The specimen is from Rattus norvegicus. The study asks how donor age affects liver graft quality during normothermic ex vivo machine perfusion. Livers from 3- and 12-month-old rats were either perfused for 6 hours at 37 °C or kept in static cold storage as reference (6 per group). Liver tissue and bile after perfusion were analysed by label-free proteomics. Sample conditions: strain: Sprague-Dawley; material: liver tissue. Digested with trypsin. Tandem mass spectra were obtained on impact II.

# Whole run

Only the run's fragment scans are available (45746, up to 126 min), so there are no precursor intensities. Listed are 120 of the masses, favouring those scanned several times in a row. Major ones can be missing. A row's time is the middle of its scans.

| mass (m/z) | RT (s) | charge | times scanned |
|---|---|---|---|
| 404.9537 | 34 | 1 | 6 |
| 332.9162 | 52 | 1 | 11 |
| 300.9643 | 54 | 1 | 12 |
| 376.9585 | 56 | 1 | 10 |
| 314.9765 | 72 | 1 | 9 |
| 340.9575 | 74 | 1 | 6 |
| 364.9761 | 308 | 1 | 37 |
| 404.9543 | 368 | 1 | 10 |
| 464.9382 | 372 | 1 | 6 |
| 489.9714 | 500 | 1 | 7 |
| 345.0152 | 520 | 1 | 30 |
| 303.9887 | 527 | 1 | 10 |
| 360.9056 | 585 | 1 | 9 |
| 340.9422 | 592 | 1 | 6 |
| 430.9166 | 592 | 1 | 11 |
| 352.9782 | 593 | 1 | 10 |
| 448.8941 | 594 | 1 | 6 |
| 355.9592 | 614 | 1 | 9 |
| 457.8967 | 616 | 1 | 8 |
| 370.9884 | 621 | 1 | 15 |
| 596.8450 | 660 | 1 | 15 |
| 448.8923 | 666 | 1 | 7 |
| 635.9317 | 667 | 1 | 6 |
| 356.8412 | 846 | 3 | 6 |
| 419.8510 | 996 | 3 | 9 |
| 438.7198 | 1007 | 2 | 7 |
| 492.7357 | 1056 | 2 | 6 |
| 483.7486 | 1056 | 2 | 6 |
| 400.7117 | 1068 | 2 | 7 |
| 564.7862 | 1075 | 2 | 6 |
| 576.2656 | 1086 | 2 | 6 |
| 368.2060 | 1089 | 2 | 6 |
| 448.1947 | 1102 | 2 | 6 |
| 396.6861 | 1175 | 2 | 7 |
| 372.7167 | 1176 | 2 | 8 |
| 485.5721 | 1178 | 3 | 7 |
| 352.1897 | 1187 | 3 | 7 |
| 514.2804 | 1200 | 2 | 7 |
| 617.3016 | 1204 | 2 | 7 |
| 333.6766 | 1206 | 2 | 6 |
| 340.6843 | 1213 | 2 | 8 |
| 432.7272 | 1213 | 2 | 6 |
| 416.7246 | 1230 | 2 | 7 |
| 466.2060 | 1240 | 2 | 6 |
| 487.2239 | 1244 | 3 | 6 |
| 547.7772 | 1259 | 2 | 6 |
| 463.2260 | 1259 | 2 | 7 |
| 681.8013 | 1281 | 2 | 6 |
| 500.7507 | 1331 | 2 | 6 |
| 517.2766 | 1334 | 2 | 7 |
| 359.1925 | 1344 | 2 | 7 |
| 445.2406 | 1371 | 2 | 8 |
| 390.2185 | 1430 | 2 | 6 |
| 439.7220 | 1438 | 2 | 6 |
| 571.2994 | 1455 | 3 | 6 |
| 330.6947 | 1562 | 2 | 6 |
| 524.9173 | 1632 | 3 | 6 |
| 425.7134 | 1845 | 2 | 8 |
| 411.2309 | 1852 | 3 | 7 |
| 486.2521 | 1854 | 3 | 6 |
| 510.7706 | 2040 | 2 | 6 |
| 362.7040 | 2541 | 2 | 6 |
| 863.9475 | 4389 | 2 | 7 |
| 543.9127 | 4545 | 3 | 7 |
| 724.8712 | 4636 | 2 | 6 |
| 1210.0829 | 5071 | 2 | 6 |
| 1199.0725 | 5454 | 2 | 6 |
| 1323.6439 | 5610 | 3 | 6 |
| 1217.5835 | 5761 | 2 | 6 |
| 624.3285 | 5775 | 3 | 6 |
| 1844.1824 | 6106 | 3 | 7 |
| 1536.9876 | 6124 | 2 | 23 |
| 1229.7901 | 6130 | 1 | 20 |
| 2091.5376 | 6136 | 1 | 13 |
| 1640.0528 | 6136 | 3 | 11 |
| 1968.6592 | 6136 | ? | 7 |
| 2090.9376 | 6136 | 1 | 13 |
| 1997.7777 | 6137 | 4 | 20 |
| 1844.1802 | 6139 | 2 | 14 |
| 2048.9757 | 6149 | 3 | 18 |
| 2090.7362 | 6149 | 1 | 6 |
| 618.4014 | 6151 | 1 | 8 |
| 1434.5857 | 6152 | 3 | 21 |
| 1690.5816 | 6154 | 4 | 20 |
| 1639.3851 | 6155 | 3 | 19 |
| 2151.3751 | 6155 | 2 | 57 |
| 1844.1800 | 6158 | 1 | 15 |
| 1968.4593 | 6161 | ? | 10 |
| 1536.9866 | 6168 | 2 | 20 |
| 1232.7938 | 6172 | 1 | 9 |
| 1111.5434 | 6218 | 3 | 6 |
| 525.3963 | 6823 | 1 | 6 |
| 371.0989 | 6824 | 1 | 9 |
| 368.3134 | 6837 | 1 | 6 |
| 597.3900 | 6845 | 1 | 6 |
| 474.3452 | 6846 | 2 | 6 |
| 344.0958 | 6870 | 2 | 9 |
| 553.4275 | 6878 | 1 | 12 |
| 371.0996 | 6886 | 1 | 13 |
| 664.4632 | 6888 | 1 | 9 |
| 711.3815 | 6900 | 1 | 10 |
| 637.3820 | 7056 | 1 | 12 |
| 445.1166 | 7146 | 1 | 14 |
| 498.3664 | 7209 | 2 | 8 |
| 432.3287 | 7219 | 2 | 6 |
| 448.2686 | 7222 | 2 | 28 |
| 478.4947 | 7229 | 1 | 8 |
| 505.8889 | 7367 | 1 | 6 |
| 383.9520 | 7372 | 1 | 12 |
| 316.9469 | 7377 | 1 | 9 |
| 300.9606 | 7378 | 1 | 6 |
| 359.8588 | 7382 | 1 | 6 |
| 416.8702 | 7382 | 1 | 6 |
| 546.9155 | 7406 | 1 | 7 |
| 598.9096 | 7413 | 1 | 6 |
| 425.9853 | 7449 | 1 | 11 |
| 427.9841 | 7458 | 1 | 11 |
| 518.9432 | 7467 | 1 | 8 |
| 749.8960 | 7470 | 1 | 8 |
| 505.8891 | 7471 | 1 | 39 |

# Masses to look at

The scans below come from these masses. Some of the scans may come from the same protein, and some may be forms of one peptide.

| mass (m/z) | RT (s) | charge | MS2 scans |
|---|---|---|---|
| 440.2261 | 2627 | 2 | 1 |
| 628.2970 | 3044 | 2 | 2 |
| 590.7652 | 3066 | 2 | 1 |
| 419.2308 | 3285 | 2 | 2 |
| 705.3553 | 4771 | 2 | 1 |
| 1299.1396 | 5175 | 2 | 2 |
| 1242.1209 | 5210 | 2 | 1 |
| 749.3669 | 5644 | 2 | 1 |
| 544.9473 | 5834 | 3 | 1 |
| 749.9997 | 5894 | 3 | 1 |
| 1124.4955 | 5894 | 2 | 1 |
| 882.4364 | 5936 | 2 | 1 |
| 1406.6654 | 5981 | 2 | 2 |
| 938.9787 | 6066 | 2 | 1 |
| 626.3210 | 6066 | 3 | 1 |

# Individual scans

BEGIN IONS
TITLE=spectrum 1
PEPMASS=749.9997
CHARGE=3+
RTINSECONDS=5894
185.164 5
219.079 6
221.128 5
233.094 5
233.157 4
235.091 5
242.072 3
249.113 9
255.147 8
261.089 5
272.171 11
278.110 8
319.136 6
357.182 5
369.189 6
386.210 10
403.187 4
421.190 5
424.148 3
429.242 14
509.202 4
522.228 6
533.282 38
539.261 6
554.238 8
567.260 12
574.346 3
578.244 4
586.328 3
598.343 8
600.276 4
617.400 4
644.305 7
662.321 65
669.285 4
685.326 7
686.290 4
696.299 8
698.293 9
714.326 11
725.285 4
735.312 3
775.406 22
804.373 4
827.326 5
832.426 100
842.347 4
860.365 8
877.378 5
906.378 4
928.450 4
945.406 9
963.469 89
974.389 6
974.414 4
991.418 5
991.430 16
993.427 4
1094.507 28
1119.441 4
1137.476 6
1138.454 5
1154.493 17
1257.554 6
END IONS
Peak annotations: 221.128 is a2 | 255.147 is y2-17 | 272.171 is y2 | 278.110 is internal YN | 319.136 is internal GNF | 369.189 is y3-17 | 386.210 is y3 | 533.282 is y4 | 539.261 is a5 | 567.260 is b5 | 644.305 is y5-18 | 662.321 is y5 | 714.326 is b6 | 775.406 is y6 | 832.426 is y7 | 860.365 is b7-17 | 877.378 is b7 | 963.469 is y8 | 974.414 is b8-17 | 991.430 is b8 | 1094.507 is y9 | 1137.476 is b9-17 | 1154.493 is b9 | 1257.554 is y10
Putative peptide: FTGNFFYNYMMGIEFNPR [high, 99%]
Source protein: 7-dehydrocholesterol reductase (Dhcr7, Q9Z2Z8)

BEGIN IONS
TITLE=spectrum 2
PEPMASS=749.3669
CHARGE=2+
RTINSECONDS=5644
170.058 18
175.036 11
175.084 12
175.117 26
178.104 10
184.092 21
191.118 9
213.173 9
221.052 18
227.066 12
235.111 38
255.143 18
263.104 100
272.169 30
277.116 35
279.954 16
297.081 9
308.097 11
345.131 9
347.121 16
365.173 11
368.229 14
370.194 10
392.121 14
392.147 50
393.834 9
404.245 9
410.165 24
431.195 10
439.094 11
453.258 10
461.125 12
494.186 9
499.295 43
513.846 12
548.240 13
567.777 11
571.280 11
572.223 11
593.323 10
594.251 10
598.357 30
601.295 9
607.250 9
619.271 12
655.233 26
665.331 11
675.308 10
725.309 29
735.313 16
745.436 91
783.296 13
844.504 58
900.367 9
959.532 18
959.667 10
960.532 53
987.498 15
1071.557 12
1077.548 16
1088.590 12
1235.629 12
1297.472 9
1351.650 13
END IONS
Peak annotations: 175.117 is y1 | 235.111 is a2 | 255.143 is y2-17 | 263.104 is b2 | 272.169 is y2 | 277.116 is internal FE | 368.229 is y3-17 | 410.165 is b3 | 499.295 is y4 | 598.357 is y5 | 735.313 is b6-18 | 745.436 is y6 | 844.504 is y7 | 900.367 is b7 | 959.532 is y8 | 1071.557 is y9-17 | 1088.590 is y9 | 1235.629 is y10
Putative peptide: FDFEDVFVNIPR [high, 99%]
Source protein: NADH dehydrogenase [ubiquinone] 1 alpha subcomplex subunit 9, mitochondrial (Ndufa9, Q5BK63)

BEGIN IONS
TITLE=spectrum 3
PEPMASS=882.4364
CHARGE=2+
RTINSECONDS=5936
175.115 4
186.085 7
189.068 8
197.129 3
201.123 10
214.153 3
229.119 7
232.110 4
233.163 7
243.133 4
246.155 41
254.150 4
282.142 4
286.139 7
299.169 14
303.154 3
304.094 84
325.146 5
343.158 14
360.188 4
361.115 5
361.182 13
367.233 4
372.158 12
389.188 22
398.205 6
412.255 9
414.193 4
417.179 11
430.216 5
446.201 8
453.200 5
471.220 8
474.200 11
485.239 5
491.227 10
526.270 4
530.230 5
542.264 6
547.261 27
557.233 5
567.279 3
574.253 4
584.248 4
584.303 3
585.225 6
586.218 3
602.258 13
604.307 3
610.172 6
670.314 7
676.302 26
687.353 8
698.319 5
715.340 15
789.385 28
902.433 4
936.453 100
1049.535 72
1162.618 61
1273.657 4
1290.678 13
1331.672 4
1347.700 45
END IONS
Peak annotations: 186.085 is internal GQ | 189.068 is b2 | 201.123 is internal DL-28 | 229.119 is internal DL | 243.133 is internal LE | 246.155 is y2 | 286.139 is internal GDL | 299.169 is internal LGQ | 304.094 is b3 | 343.158 is internal GDLG | 361.182 is y3 | 412.255 is internal LGQL | 417.179 is b4 | 474.200 is b5 | 530.230 is y4-17 | 547.261 is y4 | 584.248 is b6-18 | 585.225 is b6-17 | 602.258 is b6 | 676.302 is y5 | 698.319 is b7-17 | 715.340 is b7 | 789.385 is y6 | 936.453 is y7 | 1049.535 is y8 | 1162.618 is y9 | 1273.657 is y10-17 | 1290.678 is y10 | 1347.700 is y11
Putative peptide: MGDLGQLIFLEWDAR [high, 99%]
Source protein: NADH dehydrogenase [ubiquinone] 1 alpha subcomplex subunit 9, mitochondrial (Ndufa9, Q5BK63)

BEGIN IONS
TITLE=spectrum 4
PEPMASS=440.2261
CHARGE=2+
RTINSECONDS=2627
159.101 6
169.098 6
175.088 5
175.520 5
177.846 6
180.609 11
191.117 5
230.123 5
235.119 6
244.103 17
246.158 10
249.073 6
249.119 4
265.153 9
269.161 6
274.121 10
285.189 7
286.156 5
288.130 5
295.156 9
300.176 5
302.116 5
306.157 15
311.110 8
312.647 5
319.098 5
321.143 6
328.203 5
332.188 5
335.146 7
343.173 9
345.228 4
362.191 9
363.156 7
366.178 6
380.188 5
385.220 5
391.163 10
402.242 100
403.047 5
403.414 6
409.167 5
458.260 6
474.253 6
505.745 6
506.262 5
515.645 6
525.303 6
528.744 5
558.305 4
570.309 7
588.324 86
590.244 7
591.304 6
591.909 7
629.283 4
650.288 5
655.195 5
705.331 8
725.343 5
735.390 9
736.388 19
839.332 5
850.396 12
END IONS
Peak annotations: 246.158 is y2 | 274.121 is b3-18 | 286.156 is y5-17(2+) | 328.203 is y3-17 | 343.173 is internal WGV | 345.228 is y3 | 385.220 is y4-17 | 402.242 is y4 | 588.324 is y5 | 705.331 is b7 | 735.390 is y6
Putative peptide: SGFWGVAR [high, 99%]
Source protein: 7-dehydrocholesterol reductase (Dhcr7, Q9Z2Z8)

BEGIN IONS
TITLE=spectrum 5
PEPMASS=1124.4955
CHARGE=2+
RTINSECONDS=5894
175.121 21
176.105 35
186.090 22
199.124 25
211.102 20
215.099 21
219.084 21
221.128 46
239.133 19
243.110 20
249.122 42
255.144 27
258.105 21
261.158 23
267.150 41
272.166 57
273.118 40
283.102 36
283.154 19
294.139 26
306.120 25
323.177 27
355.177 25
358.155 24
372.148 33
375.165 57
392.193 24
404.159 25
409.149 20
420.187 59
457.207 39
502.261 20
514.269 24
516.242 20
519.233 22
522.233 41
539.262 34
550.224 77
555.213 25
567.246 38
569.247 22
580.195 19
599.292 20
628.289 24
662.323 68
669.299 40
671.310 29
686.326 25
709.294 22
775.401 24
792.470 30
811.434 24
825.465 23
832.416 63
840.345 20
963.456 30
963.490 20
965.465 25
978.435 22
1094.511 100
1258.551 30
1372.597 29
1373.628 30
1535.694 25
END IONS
The same neutral mass as scan 1, at another charge and at about the same time. Recurring here: that scan's b5, y5, y6, y7, y8 and y9.
Peak annotations: 175.121 is y1 | 221.128 is a2 | 249.122 is b2 | 255.144 is y2-17 | 273.118 is internal TGN | 392.193 is a4 | 409.149 is internal NYM | 420.187 is b4 | 539.262 is a5 | 550.224 is b5-17 | 567.246 is b5 | 662.323 is y5 | 686.326 is y11(2+) | 775.401 is y6 | 832.416 is y7 | 963.456 is y8 | 1094.511 is y9
Putative peptide: FTGNFFYNYMMGIEFNPR [high, 99%]
Source protein: 7-dehydrocholesterol reductase (Dhcr7, Q9Z2Z8)

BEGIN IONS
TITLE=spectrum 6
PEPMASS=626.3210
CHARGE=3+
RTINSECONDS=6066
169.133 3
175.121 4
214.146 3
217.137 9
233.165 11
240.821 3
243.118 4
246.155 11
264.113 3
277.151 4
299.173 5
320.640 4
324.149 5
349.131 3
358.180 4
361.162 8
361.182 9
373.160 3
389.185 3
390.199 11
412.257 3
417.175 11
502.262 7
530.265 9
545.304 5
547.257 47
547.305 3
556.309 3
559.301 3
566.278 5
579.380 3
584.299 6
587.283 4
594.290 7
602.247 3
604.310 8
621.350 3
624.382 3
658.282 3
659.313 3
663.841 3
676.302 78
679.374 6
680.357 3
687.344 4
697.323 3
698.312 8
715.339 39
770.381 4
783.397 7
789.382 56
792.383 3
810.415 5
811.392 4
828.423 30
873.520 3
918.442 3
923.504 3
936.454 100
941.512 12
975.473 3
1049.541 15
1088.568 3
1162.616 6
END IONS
Relative to scan 3, this peptide measures about 113.08 Da heavier. The peaks in common include that scan's y2, y3, y4, y5, y6, y7, y8 and y9. Shifted by that mass: scan 3's b3 to 417.175 (b4 here), b4 to 530.265 (b5 here), b5 to 587.283 (b6 here), b6 to 715.339 (b7 here), b7 to 828.423 (b8 here).
Peak annotations: 175.121 is y1 | 217.137 is a2 | 246.155 is y2 | 299.173 is internal LGQ | 361.182 is y3 | 389.185 is a4 | 390.199 is internal FLE | 417.175 is b4 | 530.265 is b5 | 547.257 is y4 | 587.283 is b6 | 658.282 is y5-18 | 676.302 is y5 | 687.344 is a7 | 697.323 is b7-18 | 698.312 is b7-17 | 715.339 is b7 | 789.382 is y6 | 810.415 is b8-18 | 811.392 is b8-17 | 828.423 is b8 | 918.442 is y7-18 | 923.504 is b9-18 | 936.454 is y7 | 941.512 is b9 | 1049.541 is y8 | 1088.568 is b10 | 1162.616 is y9
Putative peptide: LMGDLGQLIFLEWDAR [high, 99%]
Source protein: NADH dehydrogenase [ubiquinone] 1 alpha subcomplex subunit 9, mitochondrial (Ndufa9, Q5BK63)

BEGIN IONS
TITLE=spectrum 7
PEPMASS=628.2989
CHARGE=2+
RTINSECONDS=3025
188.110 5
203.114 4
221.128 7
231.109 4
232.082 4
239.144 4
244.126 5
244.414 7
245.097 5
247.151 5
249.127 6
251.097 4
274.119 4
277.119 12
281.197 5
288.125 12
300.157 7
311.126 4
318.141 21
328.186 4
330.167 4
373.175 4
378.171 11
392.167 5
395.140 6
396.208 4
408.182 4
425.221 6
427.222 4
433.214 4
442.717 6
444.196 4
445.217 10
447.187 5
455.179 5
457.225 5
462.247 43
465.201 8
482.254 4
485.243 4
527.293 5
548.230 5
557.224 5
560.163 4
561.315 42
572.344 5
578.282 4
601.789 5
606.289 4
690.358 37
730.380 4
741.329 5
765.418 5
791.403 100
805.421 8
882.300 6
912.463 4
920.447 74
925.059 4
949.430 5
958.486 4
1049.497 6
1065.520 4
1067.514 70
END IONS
Peak annotations: 277.119 is internal FE | 318.141 is b3-18 | 330.167 is internal TEV | 396.208 is y6(2+) | 445.217 is y3-17 | 447.187 is b4-18 | 462.247 is y3 | 465.201 is b4 | 548.230 is b5-18 | 561.315 is y4 | 690.358 is y5 | 791.403 is y6 | 920.447 is y7 | 1049.497 is y8-18 | 1067.514 is y8
Putative peptide: STFETEVWTR [high, 99%]
Source protein: Enoyl-CoA delta isomerase 2 (Eci2, Q5XIC0)

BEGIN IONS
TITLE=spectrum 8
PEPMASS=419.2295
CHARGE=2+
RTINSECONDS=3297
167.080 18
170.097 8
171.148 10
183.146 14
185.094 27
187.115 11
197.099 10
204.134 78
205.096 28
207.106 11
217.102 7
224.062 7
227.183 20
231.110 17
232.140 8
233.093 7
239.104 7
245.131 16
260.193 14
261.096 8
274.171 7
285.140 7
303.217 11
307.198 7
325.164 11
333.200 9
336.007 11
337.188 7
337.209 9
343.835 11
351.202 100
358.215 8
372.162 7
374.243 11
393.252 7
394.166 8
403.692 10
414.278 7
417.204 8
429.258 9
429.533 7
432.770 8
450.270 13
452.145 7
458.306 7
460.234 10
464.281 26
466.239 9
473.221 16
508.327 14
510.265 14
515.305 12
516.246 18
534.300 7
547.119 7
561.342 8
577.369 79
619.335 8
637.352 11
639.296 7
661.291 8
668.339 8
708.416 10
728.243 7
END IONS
Peak annotations: 204.134 is y2 | 233.093 is a2 | 351.202 is y3 | 358.215 is internal MLL | 374.243 is internal LLF | 464.281 is y4 | 577.369 is y5 | 708.416 is y6
Putative peptide: EMLLFGK [high, 98%]
Source protein: Enoyl-CoA delta isomerase 2 (Eci2, Q5XIC0)

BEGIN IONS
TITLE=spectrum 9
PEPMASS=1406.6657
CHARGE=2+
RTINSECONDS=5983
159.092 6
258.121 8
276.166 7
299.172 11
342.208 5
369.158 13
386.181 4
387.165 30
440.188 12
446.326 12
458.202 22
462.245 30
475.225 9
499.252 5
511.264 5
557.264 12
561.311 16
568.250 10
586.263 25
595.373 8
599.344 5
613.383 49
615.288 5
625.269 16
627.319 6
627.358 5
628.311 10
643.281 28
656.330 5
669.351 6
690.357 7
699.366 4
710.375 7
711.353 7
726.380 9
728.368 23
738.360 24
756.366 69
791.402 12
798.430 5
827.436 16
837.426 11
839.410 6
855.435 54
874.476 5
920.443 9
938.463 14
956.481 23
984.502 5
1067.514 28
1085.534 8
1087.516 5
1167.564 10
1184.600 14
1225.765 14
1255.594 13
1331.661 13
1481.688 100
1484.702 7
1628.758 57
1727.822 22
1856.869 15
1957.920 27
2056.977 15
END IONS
Relative to scan 7, the neutral mass is about 1556.73 Da heavier. Recurring here: scan 7's y3, y4, y5, y6, y7 and y8.
Peak annotations: 159.092 is W immonium | 258.121 is internal AW | 276.166 is y2 | 299.172 is internal QGL | 369.158 is b3-18 | 386.181 is internal WAQ | 387.165 is b3 | 440.188 is b4-18 | 458.202 is b4 | 462.245 is y3 | 561.311 is y4 | 568.250 is b5-18 | 586.263 is b5 | 615.288 is a6 | 625.269 is b6-18 | 643.281 is b6 | 690.357 is y5 | 728.368 is a7 | 738.360 is b7-18 | 756.366 is b7 | 791.402 is y6 | 827.436 is a8 | 837.426 is b8-18 | 855.435 is b8 | 920.443 is y7 | 938.463 is b9-18 | 956.481 is b9 | 1067.514 is y8 | 1085.534 is b10 | 1167.564 is b11-17 | 1184.600 is b11 | 1255.594 is y10 | 1331.661 is b12 | 1481.688 is y12 | 1628.758 is y13 | 1727.822 is y14 | 1856.869 is y15 | 1957.920 is y16 | 2056.977 is y17
Putative peptide: EAWAQGLVTEVFPESTFETEVWTR [high, 99%]
Source protein: Enoyl-CoA delta isomerase 2 (Eci2, Q5XIC0)

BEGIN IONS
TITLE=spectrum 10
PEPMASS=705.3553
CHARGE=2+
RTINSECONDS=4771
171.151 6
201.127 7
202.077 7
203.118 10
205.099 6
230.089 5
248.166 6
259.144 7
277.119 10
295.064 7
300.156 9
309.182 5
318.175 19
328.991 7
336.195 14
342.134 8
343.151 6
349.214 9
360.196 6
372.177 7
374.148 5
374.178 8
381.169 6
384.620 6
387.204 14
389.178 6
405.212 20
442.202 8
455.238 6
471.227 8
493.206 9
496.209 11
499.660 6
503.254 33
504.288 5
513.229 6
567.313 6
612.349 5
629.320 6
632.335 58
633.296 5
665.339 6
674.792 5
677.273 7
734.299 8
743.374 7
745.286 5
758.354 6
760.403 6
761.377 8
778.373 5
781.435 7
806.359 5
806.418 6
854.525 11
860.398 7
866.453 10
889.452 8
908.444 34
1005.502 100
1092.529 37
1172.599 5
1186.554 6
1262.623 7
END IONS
Peak annotations: 205.099 is b2 | 277.119 is internal FE | 318.175 is b3 | 387.204 is b4-18 | 389.178 is internal WTT | 405.212 is b4 | 503.254 is y8(2+) | 632.335 is y5 | 743.374 is y6-18 | 761.377 is y6 | 778.373 is b7 | 908.444 is y7 | 1005.502 is y8 | 1092.529 is y9 | 1262.623 is y11
Putative peptide: FGLSPFEPWTTK [high, 99%]
Source protein: NADH dehydrogenase [ubiquinone] 1 alpha subcomplex subunit 9, mitochondrial (Ndufa9, Q5BK63)

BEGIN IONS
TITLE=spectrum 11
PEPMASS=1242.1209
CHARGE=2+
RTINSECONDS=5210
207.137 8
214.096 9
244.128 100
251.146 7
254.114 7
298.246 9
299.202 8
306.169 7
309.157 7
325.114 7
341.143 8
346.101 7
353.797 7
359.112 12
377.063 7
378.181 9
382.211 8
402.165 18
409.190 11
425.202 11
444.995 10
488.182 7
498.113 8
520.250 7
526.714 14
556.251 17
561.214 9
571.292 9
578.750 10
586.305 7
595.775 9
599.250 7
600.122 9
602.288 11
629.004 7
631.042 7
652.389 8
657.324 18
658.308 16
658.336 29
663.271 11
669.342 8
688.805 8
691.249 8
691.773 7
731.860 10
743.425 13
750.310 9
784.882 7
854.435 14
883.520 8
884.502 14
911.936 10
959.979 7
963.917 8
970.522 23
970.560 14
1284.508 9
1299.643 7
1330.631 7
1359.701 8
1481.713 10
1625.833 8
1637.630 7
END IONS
Peak annotations: 244.128 is y2 | 341.143 is y3-17 | 586.305 is b5 | 657.324 is b6 | 731.860 is b13-18(2+) | 883.520 is b8 | 911.936 is b17-18(2+) | 970.522 is b9 | 1299.643 is b12-18
Putative peptide: HYTIAALLSPYSYSTTAVVSNPQ [low, 60%] / something else [low, 40%]
Source protein: Transthyretin (Ttr, P02767), if the peptide is right

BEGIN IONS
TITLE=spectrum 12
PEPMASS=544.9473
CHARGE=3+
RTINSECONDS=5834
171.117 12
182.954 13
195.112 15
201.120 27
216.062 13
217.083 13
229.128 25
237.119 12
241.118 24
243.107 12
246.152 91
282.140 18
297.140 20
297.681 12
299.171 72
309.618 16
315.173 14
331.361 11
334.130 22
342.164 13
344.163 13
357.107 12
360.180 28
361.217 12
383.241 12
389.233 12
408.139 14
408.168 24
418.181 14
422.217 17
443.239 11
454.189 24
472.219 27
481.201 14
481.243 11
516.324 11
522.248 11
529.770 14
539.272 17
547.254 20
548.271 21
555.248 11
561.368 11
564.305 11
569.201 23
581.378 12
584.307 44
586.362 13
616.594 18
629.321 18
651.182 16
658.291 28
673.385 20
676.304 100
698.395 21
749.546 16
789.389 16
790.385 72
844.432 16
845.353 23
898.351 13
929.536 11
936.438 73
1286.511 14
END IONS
Against scan 3, this peptide measures about 131.04 Da lighter. Recurring here: that scan's y2, y4, y5 and y6. Shifted by that mass: scan 3's b7 to 584.307 (b6 here).
Peak annotations: 229.128 is y2-17 | 246.152 is y2 | 299.171 is internal LGQ | 344.163 is y3-17 | 454.189 is b5-17 | 539.272 is precursor-17(3+) | 547.254 is y4 | 584.307 is b6 | 658.291 is y5-18 | 676.304 is y5 | 789.389 is y6
Putative peptide: GDLGQLIFLEWDAR [fairly high, 85%] / something else [very low, 15%]
Source protein: NADH dehydrogenase [ubiquinone] 1 alpha subcomplex subunit 9, mitochondrial (Ndufa9, Q5BK63)

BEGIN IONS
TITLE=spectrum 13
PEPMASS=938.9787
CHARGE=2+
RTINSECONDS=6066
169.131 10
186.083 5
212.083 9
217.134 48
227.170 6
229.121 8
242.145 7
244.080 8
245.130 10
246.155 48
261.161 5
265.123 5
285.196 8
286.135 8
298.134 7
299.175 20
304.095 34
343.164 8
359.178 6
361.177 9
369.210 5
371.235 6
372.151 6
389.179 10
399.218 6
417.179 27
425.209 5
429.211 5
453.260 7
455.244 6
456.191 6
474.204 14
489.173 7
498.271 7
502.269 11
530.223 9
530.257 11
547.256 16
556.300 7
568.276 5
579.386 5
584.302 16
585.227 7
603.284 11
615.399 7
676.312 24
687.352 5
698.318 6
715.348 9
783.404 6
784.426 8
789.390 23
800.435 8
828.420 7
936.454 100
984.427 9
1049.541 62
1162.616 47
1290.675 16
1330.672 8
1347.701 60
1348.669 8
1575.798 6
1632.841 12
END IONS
The same neutral mass as scan 6, at another charge and at about the same time. The peaks in common include scan 6's y2, y3, y4, y5, y6, y7, y8 and y9.
Peak annotations: 217.134 is a2 | 245.130 is b2 | 246.155 is y2 | 261.161 is internal IF | 304.095 is internal MGD | 361.177 is y3 | 417.179 is b4 | 429.211 is internal LEW | 502.269 is a5 | 530.257 is b5 | 547.256 is y4 | 676.312 is y5 | 687.352 is a7 | 698.318 is b7-17 | 715.348 is b7 | 789.390 is y6 | 800.435 is a8 | 828.420 is b8 | 936.454 is y7 | 1049.541 is y8 | 1162.616 is y9 | 1290.675 is y10 | 1330.672 is y11-17 | 1347.701 is y11 | 1575.798 is y13 | 1632.841 is y14
Putative peptide: LMGDLGQLIFLEWDAR [high, 99%]
Source protein: NADH dehydrogenase [ubiquinone] 1 alpha subcomplex subunit 9, mitochondrial (Ndufa9, Q5BK63)

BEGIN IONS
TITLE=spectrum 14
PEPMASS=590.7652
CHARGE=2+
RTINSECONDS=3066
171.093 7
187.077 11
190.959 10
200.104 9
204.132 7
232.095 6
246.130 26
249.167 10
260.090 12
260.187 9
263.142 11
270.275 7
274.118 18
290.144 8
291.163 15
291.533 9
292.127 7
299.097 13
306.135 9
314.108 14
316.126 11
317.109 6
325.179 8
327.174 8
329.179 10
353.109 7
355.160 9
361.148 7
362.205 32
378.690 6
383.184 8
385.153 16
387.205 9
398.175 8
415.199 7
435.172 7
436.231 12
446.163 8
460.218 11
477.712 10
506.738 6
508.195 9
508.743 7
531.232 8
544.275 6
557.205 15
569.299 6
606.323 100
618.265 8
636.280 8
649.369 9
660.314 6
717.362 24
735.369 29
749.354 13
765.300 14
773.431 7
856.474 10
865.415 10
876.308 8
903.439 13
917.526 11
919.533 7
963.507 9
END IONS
Peak annotations: 204.132 is y2 | 232.095 is a3 | 246.130 is y5-18(2+) | 260.090 is b3 | 291.163 is y3 | 362.205 is y4 | 446.163 is b4 | 460.218 is internal PFASG | 557.205 is b5-18 | 606.323 is y6 | 717.362 is y7-18 | 735.369 is y7 | 903.439 is y8-18
Putative peptide: DGSWEPFASGK [high, 99%]
Source protein: Transthyretin (Ttr, P02767)

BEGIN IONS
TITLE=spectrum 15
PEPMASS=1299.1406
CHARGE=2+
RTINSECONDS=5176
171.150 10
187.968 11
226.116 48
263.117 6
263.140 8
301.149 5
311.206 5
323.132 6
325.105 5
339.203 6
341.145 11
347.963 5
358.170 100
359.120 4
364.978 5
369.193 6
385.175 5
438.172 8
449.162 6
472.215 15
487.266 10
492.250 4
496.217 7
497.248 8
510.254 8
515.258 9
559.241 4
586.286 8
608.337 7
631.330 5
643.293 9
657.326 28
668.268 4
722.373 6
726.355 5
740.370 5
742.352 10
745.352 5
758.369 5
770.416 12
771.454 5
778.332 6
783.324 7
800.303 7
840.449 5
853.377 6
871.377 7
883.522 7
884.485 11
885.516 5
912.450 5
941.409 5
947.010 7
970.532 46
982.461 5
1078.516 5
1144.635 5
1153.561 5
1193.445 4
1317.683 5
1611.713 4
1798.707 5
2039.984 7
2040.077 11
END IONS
Peak annotations: 301.149 is internal VSN | 341.145 is y3-17 | 358.170 is y3 | 472.215 is y4 | 487.266 is a4 | 497.248 is b4-18 | 515.258 is b4 | 559.241 is y5 | 586.286 is b5 | 657.326 is b6 | 770.416 is b7 | 912.450 is y9-17 | 970.532 is b9 | 1317.683 is b12
Putative peptide: HYTIAALLSPYSYSTTAVVSNPQN [fairly high, 90%]
Source protein: Transthyretin (Ttr, P02767)

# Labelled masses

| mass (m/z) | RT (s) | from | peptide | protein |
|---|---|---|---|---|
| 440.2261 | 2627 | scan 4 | SGFWGVAR | Dhcr7 |
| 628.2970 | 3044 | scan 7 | STFETEVWTR | Eci2 |
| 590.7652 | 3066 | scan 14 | DGSWEPFASGK | Ttr |
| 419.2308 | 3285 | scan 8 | EMLLFGK | Eci2 |
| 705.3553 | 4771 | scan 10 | FGLSPFEPWTTK | Ndufa9 |
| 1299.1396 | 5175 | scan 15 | HYTIAALLSPYSYSTTAVVSNPQN | Ttr |
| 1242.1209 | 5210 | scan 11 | HYTIAALLSPYSYSTTAVVSNPQ (uncertain) | Ttr, if the peptide is right |
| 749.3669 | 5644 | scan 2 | FDFEDVFVNIPR | Ndufa9 |
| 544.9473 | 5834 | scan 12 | GDLGQLIFLEWDAR | Ndufa9 |
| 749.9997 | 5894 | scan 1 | FTGNFFYNYMMGIEFNPR | Dhcr7 |
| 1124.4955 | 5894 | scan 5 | FTGNFFYNYMMGIEFNPR | Dhcr7 |
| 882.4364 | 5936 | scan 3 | MGDLGQLIFLEWDAR | Ndufa9 |
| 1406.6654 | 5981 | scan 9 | EAWAQGLVTEVFPESTFETEVWTR | Eci2 |
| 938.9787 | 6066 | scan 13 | LMGDLGQLIFLEWDAR | Ndufa9 |
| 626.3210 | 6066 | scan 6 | LMGDLGQLIFLEWDAR | Ndufa9 |

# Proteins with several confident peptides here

- Scans 1, 4 and 5: 2 peptides of 7-dehydrocholesterol reductase (Dhcr7, Q9Z2Z8). These scans cover residues 207-224 and 393-400 of its 471 residues.
- Scans 2, 3, 6, 10, 12 and 13: 5 peptides of NADH dehydrogenase [ubiquinone] 1 alpha subcomplex subunit 9, mitochondrial (Ndufa9, Q5BK63). These scans cover residues 96-111, 139-150 and 305-316 of its 377 residues.
- Scans 7, 8 and 9: 3 peptides of Enoyl-CoA delta isomerase 2 (Eci2, Q5XIC0). These scans cover residues 295-301 and 307-330 of its 391 residues.
- Scans 14 and 15: 2 peptides of Transthyretin (Ttr, P02767). These scans cover residues 58-68 and 124-147 of its 147 residues. Scan 11 may belong here too.